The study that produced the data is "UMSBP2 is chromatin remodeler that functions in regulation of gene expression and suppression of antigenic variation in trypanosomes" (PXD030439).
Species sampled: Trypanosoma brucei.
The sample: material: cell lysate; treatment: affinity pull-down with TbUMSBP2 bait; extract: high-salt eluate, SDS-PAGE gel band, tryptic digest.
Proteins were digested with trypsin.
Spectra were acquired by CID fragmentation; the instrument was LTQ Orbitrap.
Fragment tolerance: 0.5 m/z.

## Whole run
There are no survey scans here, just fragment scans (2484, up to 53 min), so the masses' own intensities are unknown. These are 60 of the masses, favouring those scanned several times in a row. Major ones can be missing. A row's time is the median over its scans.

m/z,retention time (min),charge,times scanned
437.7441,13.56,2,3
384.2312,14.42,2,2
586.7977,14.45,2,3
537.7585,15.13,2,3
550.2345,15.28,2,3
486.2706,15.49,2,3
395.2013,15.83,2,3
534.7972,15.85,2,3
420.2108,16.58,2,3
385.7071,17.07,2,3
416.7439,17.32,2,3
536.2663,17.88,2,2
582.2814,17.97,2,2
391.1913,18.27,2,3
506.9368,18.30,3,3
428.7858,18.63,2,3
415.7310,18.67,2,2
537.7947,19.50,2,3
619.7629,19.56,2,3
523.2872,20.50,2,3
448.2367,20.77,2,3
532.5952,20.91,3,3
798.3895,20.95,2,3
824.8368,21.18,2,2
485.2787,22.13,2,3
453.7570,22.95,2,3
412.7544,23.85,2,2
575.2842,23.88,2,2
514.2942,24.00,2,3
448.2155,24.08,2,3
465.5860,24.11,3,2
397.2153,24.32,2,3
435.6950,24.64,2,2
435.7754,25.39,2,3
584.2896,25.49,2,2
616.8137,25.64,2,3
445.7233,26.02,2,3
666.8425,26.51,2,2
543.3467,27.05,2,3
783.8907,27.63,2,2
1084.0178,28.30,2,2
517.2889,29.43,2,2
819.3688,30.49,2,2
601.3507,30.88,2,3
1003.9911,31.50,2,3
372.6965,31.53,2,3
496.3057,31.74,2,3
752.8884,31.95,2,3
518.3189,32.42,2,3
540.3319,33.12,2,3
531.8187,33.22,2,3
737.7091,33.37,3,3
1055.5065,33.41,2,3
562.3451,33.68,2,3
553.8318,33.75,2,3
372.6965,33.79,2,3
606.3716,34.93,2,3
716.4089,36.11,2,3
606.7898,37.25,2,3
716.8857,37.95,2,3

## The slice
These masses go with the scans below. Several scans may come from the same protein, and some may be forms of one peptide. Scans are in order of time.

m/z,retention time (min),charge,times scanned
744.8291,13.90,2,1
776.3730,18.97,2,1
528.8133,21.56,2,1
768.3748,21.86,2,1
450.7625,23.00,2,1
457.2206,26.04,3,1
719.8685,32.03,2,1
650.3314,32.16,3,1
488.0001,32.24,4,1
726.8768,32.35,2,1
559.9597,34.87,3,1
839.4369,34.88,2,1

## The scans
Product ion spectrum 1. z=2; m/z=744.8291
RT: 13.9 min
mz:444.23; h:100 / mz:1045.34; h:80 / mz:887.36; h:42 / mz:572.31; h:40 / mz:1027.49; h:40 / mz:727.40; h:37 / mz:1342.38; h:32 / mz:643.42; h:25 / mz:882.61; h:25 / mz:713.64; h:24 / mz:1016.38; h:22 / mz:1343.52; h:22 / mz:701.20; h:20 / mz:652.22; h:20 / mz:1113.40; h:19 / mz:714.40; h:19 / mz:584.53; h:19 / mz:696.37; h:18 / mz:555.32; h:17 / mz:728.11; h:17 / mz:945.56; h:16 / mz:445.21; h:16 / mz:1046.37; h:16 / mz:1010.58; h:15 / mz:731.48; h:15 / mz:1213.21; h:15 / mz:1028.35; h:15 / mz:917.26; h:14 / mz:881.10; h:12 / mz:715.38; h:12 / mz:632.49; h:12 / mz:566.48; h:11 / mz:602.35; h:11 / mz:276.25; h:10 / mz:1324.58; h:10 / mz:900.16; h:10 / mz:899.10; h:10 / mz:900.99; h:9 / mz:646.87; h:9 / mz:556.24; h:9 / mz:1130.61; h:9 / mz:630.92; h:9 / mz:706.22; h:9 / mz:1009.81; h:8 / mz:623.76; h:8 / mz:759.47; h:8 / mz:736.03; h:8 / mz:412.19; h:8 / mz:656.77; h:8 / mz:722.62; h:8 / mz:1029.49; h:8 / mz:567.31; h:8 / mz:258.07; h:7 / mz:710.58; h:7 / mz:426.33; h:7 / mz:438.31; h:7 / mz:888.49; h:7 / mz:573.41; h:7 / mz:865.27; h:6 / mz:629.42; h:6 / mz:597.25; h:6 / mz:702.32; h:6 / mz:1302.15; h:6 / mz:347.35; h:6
Proposed sequence: GETANEEGEQPAEK
P(correct): 99%
Competing matches: none close
Assigned peaks: 276.25 = y2 +EK | 444.23 = y4 +PA | 572.31 = y5 +Q | 701.20 = y6 +E | 887.36 = y8 +EG | 1016.38 = y9 +E | 652.22 = y12++ +TAN | 917.26 = b9 | 1045.34 = b10 +Q | 1342.38 = b13 +PAE | 258.07 = y2-H2O | 555.32 = y5-NH3 | 1113.40 = y10-NH3 | 736.03 = parent-H2O++ | 445.21 = y4 isotope | 573.41 = y5 isotope | 702.32 = y6 isotope | 888.49 = y8 isotope | 1046.37 = b10 isotope | 1343.52 = b13 isotope

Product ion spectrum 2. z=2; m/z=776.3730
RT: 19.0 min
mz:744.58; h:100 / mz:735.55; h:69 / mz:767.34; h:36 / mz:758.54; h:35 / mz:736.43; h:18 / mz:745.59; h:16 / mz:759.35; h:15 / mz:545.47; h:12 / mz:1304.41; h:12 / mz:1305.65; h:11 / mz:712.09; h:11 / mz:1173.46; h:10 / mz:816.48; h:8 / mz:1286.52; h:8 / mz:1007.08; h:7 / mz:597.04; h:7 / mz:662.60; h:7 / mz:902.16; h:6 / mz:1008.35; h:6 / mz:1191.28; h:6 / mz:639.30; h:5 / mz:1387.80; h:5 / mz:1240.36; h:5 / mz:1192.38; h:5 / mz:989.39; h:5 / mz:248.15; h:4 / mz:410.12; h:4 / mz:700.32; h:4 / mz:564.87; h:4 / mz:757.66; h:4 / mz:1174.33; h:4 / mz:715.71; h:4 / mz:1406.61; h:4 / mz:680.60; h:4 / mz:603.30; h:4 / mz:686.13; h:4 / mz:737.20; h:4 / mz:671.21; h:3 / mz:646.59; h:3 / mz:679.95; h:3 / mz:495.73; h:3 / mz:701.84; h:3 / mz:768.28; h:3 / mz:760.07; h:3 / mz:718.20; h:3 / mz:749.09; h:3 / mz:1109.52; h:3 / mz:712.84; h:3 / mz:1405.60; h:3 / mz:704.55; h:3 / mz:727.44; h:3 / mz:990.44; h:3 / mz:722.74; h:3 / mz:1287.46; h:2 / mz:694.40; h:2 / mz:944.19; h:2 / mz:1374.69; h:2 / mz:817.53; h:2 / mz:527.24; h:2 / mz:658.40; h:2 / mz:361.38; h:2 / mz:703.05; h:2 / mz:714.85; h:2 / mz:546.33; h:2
Proposed sequence: ETEM[Oxidation]NDRDALITK
P(correct): 99%
Competing matches: none close
Assigned peaks: 248.15 = y2 +TK | 545.47 = y5 +ALI | 816.48 = y7 +RD | 712.09 = y12++ | 1007.08 = b8 | 1191.28 = b10 +AL | 1304.41 = b11 +I | 527.24 = y5-H2O | 718.20 = b6-H2O | 1173.46 = b10-H2O | 1286.52 = b11-H2O | 767.34 = parent-H2O++ | 546.33 = y5 isotope | 817.53 = y7 isotope

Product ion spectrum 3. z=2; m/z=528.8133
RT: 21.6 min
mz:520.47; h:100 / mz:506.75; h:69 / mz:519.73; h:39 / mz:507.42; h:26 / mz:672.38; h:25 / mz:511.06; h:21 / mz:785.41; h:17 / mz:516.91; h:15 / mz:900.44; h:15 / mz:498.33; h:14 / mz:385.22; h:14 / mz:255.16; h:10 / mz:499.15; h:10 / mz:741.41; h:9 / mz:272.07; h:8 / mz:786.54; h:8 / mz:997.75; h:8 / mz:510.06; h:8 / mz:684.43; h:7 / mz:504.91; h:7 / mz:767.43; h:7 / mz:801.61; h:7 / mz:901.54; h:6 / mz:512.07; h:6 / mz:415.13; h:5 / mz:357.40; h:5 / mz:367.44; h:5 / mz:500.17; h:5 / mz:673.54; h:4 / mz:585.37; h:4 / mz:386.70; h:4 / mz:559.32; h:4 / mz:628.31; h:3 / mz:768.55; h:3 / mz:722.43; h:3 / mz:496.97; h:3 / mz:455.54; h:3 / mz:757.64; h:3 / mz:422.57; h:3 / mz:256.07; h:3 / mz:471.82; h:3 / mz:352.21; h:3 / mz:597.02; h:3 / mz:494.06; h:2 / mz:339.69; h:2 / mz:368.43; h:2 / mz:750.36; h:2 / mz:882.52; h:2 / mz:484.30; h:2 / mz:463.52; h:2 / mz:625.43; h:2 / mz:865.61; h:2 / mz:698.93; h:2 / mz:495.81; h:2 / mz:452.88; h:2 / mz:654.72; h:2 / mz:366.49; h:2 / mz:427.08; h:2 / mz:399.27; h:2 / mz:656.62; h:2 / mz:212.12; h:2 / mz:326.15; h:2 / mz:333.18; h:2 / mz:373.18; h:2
Proposed sequence: RVELSVTPR
P(correct): 99%
Competing matches: none close
Assigned peaks: 272.07 = y2 +PR | 373.18 = y3 +T | 559.32 = y5 +SV | 672.38 = y6 +L | 900.44 = y8 +VE | 385.22 = b3 +RVE | 498.33 = b4 +L | 585.37 = b5 +S | 684.43 = b6 +V | 785.41 = b7 +T | 255.16 = y2-NH3 | 767.43 = b7-H2O | 519.73 = parent-H2O++ | 673.54 = y6 isotope | 786.54 = b7 isotope | 901.54 = y8 isotope

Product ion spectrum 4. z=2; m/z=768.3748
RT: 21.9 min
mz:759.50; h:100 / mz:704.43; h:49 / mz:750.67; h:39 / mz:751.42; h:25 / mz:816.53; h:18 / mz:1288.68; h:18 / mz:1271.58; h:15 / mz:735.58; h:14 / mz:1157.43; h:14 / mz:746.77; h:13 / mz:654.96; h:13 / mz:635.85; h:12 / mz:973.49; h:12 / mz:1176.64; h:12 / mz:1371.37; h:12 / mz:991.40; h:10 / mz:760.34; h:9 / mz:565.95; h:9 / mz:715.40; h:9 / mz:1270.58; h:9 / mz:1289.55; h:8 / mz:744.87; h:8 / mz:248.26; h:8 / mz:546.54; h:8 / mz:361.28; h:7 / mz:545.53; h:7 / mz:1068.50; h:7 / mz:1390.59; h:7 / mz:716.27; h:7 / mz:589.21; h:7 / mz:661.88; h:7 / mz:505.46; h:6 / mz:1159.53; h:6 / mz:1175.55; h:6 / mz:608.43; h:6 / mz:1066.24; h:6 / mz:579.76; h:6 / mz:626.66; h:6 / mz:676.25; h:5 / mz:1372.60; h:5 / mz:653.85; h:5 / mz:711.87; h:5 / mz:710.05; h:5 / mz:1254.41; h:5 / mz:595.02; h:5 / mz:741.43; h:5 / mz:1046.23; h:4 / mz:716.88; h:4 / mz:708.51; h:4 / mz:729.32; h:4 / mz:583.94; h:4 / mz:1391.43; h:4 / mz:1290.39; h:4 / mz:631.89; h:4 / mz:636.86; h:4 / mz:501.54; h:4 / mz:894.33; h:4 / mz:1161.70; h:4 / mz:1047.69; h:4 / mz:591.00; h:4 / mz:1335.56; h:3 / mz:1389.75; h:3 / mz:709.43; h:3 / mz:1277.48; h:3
Compared with scan 2, this peptide measures about 16.00 Da lighter. Recurring here: that scan's y2, y5 and y7. Shifted by that mass: that scan's b8 to 991.40, b10 to 1175.55.
Proposed sequence: ETEMNDRDALITK
P(correct): 99%
Competing matches: none close
Assigned peaks: 248.26 = y2 +TK | 361.28 = y3 +I | 545.53 = y5 +AL | 816.53 = y7 +RD | 1176.64 = y10 +MND | 991.40 = b8 | 1175.55 = b10 +AL | 1159.53 = y10-NH3 | 973.49 = b8-H2O | 1157.43 = b10-H2O | 1270.58 = b11-H2O | 1271.58 = b11-NH3 | 635.85 = b11-H2O++ | 1288.68 = b11 or y11-NH3 | 759.50 = parent-H2O++

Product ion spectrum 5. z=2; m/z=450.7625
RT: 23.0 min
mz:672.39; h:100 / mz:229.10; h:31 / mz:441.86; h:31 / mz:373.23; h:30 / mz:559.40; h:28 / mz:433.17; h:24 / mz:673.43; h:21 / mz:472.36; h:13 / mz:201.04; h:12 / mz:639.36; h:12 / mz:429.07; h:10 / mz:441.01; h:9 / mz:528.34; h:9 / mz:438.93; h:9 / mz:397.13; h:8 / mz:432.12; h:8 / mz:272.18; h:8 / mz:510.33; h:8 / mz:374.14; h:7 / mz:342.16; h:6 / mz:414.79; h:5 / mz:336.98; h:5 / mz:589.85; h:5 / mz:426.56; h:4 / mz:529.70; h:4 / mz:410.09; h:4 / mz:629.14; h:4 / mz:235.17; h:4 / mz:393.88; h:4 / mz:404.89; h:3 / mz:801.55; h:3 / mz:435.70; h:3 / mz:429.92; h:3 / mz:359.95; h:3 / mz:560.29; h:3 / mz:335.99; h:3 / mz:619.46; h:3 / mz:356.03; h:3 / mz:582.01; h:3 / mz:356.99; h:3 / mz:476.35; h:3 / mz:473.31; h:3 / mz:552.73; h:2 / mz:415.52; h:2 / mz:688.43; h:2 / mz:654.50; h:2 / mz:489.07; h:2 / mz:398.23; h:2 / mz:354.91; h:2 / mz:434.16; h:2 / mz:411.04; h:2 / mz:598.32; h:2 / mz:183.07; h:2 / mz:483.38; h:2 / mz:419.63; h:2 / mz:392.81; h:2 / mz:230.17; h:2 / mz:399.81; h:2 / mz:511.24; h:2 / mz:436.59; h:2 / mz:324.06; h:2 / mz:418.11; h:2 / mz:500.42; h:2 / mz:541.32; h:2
Against scan 3, the neutral mass is about 156.10 Da lighter. Shared peaks include scan 3's y2, y3, y5 and y6. Moved by the same mass: that scan's b3 to 229.10 (b2 here), b4 to 342.16 (b3 here), b6 to 528.34 (b5 here).
Proposed sequence: VELSVTPR
P(correct): 99%
Competing matches: none close
Assigned peaks: 272.18 = y2 +PR | 373.23 = y3 +T | 472.36 = y4 +V | 559.40 = y5 +S | 672.39 = y6 +L | 801.55 = y7 +E | 229.10 = b2 +VE | 342.16 = b3 +L | 528.34 = b5 +SV | 541.32 = y5-H2O | 510.33 = b5-H2O | 201.04 = a2 | 441.86 = parent-H2O++ | 374.14 = y3 isotope | 473.31 = y4 isotope | 511.24 = b5-H2O isotope | 560.29 = y5 isotope | 673.43 = y6 isotope

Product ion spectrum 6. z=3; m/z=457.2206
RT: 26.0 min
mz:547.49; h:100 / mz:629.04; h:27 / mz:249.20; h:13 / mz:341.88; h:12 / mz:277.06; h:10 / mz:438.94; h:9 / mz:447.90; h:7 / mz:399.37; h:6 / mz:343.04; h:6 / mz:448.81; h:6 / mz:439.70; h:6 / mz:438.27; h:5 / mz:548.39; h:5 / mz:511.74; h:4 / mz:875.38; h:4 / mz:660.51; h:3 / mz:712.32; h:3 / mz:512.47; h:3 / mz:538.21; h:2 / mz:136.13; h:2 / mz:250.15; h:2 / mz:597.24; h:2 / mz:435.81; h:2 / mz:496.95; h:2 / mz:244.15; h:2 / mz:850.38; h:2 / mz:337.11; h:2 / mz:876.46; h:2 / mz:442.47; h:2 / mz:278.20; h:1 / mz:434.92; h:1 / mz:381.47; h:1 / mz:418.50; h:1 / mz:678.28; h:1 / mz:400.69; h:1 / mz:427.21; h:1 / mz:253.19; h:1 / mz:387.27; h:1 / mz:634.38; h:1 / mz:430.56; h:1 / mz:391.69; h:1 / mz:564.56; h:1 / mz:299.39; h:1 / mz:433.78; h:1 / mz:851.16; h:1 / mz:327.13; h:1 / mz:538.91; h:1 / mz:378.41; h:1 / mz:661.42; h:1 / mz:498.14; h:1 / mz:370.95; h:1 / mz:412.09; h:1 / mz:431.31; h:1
Proposed sequence: LYAFYDSEHPK
P(correct): 99%
Competing matches: none close
Assigned peaks: 244.15 = y2 +PK | 597.24 = y5 +SEH | 712.32 = y6 +D | 875.38 = y7 +Y | 438.27 = y7++ | 511.74 = y8++ +F | 341.88 = y8+++ | 547.49 = y9++ +A | 629.04 = y10++ +Y | 277.06 = b2 +LY | 538.21 = y9-H2O++ | 249.20 = a2 | 136.13 = imm Y | 876.46 = y7 isotope

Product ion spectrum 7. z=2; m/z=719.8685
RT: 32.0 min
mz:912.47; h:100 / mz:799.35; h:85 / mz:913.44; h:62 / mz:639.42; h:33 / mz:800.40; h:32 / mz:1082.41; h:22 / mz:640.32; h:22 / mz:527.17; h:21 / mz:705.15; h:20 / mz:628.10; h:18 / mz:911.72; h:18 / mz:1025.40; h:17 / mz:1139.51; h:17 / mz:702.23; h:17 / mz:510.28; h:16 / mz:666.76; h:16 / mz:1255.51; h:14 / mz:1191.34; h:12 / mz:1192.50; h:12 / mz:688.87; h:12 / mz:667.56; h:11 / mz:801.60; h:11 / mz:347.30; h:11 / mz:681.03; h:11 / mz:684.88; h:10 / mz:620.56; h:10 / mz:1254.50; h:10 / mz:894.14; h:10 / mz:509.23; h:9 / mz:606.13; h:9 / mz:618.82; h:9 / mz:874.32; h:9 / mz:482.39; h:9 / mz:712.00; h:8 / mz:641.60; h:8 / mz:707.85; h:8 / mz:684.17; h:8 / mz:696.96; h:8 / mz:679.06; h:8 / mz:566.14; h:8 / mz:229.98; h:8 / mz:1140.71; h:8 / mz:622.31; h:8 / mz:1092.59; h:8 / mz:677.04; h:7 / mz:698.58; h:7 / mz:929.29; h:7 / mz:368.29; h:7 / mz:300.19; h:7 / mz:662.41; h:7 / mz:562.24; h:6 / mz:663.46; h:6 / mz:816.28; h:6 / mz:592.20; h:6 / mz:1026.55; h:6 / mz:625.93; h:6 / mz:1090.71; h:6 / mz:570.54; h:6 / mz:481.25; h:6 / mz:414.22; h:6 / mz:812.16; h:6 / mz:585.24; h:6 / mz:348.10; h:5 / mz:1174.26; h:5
Proposed sequence: IADGGILC[Carbamidomethyl]EYVTK
P(correct): 99%
Competing matches: none close
Assigned peaks: 347.30 = y3 +VTK | 510.28 = y4 +Y | 639.42 = y5 +E | 799.35 = y6 +C[Carbamidomethyl] | 912.47 = y7 +L | 1025.40 = y8 +I | 1082.41 = y9 +G | 1139.51 = y10 +G | 570.54 = y10++ | 1254.50 = y11 +D | 628.10 = y11++ | 300.19 = b3 +IAD | 414.22 = b5 +GG | 527.17 = b6 +I | 929.29 = b9 +LC[Carbamidomethyl]E | 1092.59 = b10 +Y | 1191.34 = b11 +V | 509.23 = b6-H2O | 913.44 = y7 isotope | 1026.55 = y8 isotope | 1140.71 = y10 isotope

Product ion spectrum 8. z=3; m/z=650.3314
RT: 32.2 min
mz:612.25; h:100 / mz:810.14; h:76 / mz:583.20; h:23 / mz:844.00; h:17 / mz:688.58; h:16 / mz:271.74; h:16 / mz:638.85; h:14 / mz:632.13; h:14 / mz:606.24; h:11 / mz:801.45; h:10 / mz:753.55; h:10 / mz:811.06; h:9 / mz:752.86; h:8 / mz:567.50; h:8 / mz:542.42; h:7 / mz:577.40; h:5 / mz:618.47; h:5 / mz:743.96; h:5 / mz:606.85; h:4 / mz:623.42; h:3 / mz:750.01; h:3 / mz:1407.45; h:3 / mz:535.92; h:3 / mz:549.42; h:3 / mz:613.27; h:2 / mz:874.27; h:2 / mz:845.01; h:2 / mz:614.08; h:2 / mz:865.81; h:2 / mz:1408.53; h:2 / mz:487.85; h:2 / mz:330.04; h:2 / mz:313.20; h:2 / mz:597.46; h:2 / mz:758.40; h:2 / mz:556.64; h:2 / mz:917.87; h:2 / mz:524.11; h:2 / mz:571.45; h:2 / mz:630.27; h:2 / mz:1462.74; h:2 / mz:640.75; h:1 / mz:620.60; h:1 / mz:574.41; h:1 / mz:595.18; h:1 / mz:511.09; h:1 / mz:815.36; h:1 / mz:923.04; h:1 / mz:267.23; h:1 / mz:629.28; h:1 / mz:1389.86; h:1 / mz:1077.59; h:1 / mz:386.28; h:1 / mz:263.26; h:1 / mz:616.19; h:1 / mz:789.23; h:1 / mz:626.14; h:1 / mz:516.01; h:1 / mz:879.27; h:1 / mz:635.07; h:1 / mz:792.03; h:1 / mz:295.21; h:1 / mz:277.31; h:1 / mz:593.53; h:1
Proposed sequence: DSKNELESYILDNRPR
P(correct): 99%
Competing matches: none close
Assigned peaks: 567.50 = y9++ | 632.13 = y10++ +E | 688.58 = y11++ +L | 752.86 = y12++ +E | 810.14 = y13++ +N | 874.27 = y14++ +K | 583.20 = y14+++ | 612.25 = y15+++ +S | 1407.45 = b12 | 743.96 = y12-H2O++ | 271.74 = y4++ or y2 | 606.24 = y15-H2O+++ or y15-NH3+++ | 1408.53 = b12 isotope

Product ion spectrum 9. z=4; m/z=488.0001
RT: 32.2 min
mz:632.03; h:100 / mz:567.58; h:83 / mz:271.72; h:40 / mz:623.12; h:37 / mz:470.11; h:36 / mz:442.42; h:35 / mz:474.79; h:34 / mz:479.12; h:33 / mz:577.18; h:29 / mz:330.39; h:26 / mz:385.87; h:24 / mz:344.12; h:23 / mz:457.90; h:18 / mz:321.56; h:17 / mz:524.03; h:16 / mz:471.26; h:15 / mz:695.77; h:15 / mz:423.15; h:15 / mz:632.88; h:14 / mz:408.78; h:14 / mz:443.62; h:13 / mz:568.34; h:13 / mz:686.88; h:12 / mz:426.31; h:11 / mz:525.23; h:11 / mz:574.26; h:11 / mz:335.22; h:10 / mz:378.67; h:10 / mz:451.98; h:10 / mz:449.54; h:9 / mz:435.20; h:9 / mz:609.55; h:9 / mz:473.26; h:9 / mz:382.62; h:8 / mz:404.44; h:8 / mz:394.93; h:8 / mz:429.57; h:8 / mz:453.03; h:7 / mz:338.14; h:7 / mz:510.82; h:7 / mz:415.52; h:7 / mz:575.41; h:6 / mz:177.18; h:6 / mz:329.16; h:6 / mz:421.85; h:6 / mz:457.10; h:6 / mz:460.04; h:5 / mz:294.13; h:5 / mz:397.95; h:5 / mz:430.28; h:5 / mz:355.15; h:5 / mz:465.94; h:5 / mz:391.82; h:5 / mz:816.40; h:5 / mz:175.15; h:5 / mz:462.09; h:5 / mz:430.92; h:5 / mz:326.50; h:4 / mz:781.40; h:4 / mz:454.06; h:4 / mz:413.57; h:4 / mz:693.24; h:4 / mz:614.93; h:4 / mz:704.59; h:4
Proposed sequence: DSKNELESYILDNRPR
P(correct): 99%
Competing matches: none close
Assigned peaks: 271.72 = y4++ | 385.87 = y6++ +LD | 442.42 = y7++ +I | 524.03 = y8++ +Y | 567.58 = y9++ +S | 378.67 = y9+++ | 632.03 = y10++ +E | 574.26 = b5 | 816.40 = b7 +LE | 408.78 = b7++

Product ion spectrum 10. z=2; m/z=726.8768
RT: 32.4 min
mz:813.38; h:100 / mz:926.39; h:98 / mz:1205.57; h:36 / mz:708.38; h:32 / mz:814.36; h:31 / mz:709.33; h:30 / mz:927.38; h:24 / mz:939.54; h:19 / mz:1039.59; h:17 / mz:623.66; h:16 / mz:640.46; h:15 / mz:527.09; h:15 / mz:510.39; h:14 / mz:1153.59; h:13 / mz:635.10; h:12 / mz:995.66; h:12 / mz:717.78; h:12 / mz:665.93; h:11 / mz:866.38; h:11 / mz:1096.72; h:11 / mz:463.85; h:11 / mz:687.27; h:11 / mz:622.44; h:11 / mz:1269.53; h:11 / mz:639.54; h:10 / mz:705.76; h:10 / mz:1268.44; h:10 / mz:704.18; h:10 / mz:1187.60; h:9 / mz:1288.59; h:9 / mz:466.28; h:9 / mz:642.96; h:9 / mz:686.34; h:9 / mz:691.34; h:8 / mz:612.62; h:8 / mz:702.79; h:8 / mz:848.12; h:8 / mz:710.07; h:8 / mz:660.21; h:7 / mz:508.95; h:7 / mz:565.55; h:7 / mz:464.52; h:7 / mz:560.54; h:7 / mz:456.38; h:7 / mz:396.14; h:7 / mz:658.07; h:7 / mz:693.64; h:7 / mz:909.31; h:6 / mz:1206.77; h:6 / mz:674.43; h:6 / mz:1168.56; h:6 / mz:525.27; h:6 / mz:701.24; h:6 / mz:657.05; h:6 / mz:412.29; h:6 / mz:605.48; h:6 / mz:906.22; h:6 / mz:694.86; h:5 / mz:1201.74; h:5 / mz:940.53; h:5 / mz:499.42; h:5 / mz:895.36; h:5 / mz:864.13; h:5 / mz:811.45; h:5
Against scan 7, this peptide measures about 14.02 Da heavier. Recurring here: that scan's b6, y4 and y5. Shifted by that mass: scan 7's b11 to 1205.57, y6 to 813.38, y7 to 926.39, y8 to 1039.59, y9 to 1096.72.
Proposed sequence: IADGGILC[Propionamide]EYVTK
P(correct): 75%
Competing matches: none close
Assigned peaks: 510.39 = y4 | 639.54 = y5 +E | 813.38 = y6 +C[Propionamide] | 926.39 = y7 +L | 463.85 = y7++ | 1039.59 = y8 +I | 1096.72 = y9 +G | 1153.59 = y10 +G | 1268.44 = y11 +D | 635.10 = y11++ | 527.09 = b6 | 640.46 = b7 +L | 1205.57 = b11 | 909.31 = y7-NH3 | 396.14 = b5-H2O | 1187.60 = b11-H2O | 1288.59 = b12-H2O | 622.44 = b7-H2O or y5-NH3 | 717.78 = parent-H2O++ | 927.38 = y7 isotope | 1206.77 = b11 isotope

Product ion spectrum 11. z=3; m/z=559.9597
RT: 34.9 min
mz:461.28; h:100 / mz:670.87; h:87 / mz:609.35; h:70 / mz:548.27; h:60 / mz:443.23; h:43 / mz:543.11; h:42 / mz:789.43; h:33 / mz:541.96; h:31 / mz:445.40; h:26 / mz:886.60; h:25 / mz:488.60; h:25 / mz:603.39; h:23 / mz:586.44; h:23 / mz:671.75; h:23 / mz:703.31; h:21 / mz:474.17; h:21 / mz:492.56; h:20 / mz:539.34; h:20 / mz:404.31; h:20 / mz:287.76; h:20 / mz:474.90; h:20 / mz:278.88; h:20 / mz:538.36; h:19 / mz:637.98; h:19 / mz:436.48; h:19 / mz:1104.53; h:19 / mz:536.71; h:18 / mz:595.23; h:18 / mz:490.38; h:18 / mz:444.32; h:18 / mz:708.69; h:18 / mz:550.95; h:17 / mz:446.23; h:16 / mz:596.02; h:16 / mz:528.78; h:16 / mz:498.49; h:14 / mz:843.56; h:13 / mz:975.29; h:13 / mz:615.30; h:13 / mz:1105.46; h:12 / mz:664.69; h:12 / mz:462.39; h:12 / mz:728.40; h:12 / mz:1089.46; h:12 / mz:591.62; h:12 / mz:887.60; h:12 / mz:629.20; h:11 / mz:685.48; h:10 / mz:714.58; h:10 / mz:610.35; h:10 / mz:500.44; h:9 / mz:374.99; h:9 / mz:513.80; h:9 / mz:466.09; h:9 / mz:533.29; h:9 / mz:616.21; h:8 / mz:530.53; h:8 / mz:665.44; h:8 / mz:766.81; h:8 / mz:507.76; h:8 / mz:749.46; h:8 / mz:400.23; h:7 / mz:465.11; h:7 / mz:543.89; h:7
Proposed sequence: KDFVIGEWEIGTQR
P(correct): 99%
Competing matches: none close
Assigned peaks: 404.31 = y3 +TQR | 461.28 = y4 +G | 287.76 = y5++ +I | 703.31 = y6 +E | 445.40 = y7++ +W | 538.36 = y9++ +GE | 490.38 = b4 | 603.39 = b5 +I | 789.43 = b7 +GE | 488.60 = b8++ +W | 1104.53 = b9 +E | 609.35 = b10++ +I | 637.98 = b11++ +G | 443.23 = y4-H2O | 444.32 = y4-H2O isotope | 462.39 = y4 isotope | 1105.46 = b9 isotope

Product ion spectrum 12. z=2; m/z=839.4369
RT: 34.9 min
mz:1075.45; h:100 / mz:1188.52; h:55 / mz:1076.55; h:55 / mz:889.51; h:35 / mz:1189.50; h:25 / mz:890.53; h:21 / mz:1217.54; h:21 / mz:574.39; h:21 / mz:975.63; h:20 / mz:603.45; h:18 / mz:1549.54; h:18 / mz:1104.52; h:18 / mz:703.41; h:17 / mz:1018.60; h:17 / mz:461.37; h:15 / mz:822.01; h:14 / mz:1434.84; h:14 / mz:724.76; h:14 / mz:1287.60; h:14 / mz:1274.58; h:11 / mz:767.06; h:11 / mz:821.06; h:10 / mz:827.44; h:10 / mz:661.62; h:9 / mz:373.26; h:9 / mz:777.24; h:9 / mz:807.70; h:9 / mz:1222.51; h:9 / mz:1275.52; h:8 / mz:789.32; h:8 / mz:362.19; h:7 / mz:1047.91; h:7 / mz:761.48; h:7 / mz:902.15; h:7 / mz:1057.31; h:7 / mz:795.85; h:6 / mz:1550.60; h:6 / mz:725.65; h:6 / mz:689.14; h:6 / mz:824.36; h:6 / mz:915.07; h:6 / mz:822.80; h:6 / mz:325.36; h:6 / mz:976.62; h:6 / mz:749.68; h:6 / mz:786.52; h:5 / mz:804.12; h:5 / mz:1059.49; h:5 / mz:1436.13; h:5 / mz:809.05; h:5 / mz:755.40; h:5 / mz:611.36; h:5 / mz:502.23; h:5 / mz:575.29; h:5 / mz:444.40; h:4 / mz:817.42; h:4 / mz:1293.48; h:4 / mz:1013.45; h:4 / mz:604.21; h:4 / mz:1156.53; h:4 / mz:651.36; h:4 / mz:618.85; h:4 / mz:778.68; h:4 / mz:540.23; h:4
The same neutral mass as scan 11, at another charge and at about the same time. The peaks in common include that scan's b5, b7, b9, y4 and y6.
Proposed sequence: KDFVIGEWEIGTQR
P(correct): 99%
Competing matches: none close
Assigned peaks: 461.37 = y4 | 574.39 = y5 +I | 703.41 = y6 +E | 889.51 = y7 +W | 1018.60 = y8 +E | 1075.45 = y9 +G | 1188.52 = y10 +I | 1287.60 = y11 +V | 1434.84 = y12 +F | 1549.54 = y13 +D | 603.45 = b5 | 789.32 = b7 +GE | 975.63 = b8 +W | 1104.52 = b9 +E | 1217.54 = b10 +I | 1274.58 = b11 +G | 373.26 = b3-H2O | 761.48 = a7 | 890.53 = y7 isotope | 976.62 = b8 isotope | 1076.55 = y9 isotope | 1189.50 = y10 isotope | 1275.52 = b11 isotope | 1550.60 = y13 isotope

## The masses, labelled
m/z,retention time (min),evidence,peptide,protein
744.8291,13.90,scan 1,GETANEEGEQPAEK,"Heat shock protein, putative (Q388X2)"
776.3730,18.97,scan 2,ETEM[Oxidation]NDRDALITK,"Heat shock protein, putative (Q388X2)"
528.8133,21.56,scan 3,RVELSVTPR,"Heat shock protein, putative (Q388X2)"
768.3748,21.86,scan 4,ETEMNDRDALITK,"Heat shock protein, putative (Q388X2)"
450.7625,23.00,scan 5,VELSVTPR,"Heat shock protein, putative (Q388X2)"
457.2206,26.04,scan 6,LYAFYDSEHPK,"Heat shock protein, putative (Q388X2)"
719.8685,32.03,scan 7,IADGGILC[Carbamidomethyl]EYVTK,"Heat shock protein, putative (Q388X2)"
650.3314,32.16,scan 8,DSKNELESYILDNRPR,"Heat shock protein, putative (Q388X2)"
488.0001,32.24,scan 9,DSKNELESYILDNRPR,"Heat shock protein, putative (Q388X2)"
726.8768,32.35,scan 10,IADGGILC[Propionamide]EYVTK (uncertain),"Heat shock protein, putative (Q388X2), if the peptide is right"
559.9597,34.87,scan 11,KDFVIGEWEIGTQR,"Heat shock protein, putative (Q388X2)"
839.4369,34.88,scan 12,KDFVIGEWEIGTQR,"Heat shock protein, putative (Q388X2)"

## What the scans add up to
- Scans 1, 2, 3, 4, 5, 6, 7, 8, 9, 11 and 12: 8 peptides of Heat shock protein, putative (Tb10.389.0880, Q388X2). These scans cover residues 458-468, 476-489, 534-547, 558-566, 584-596 and 599-627 of its 811 residues. Scan 10 may belong here too.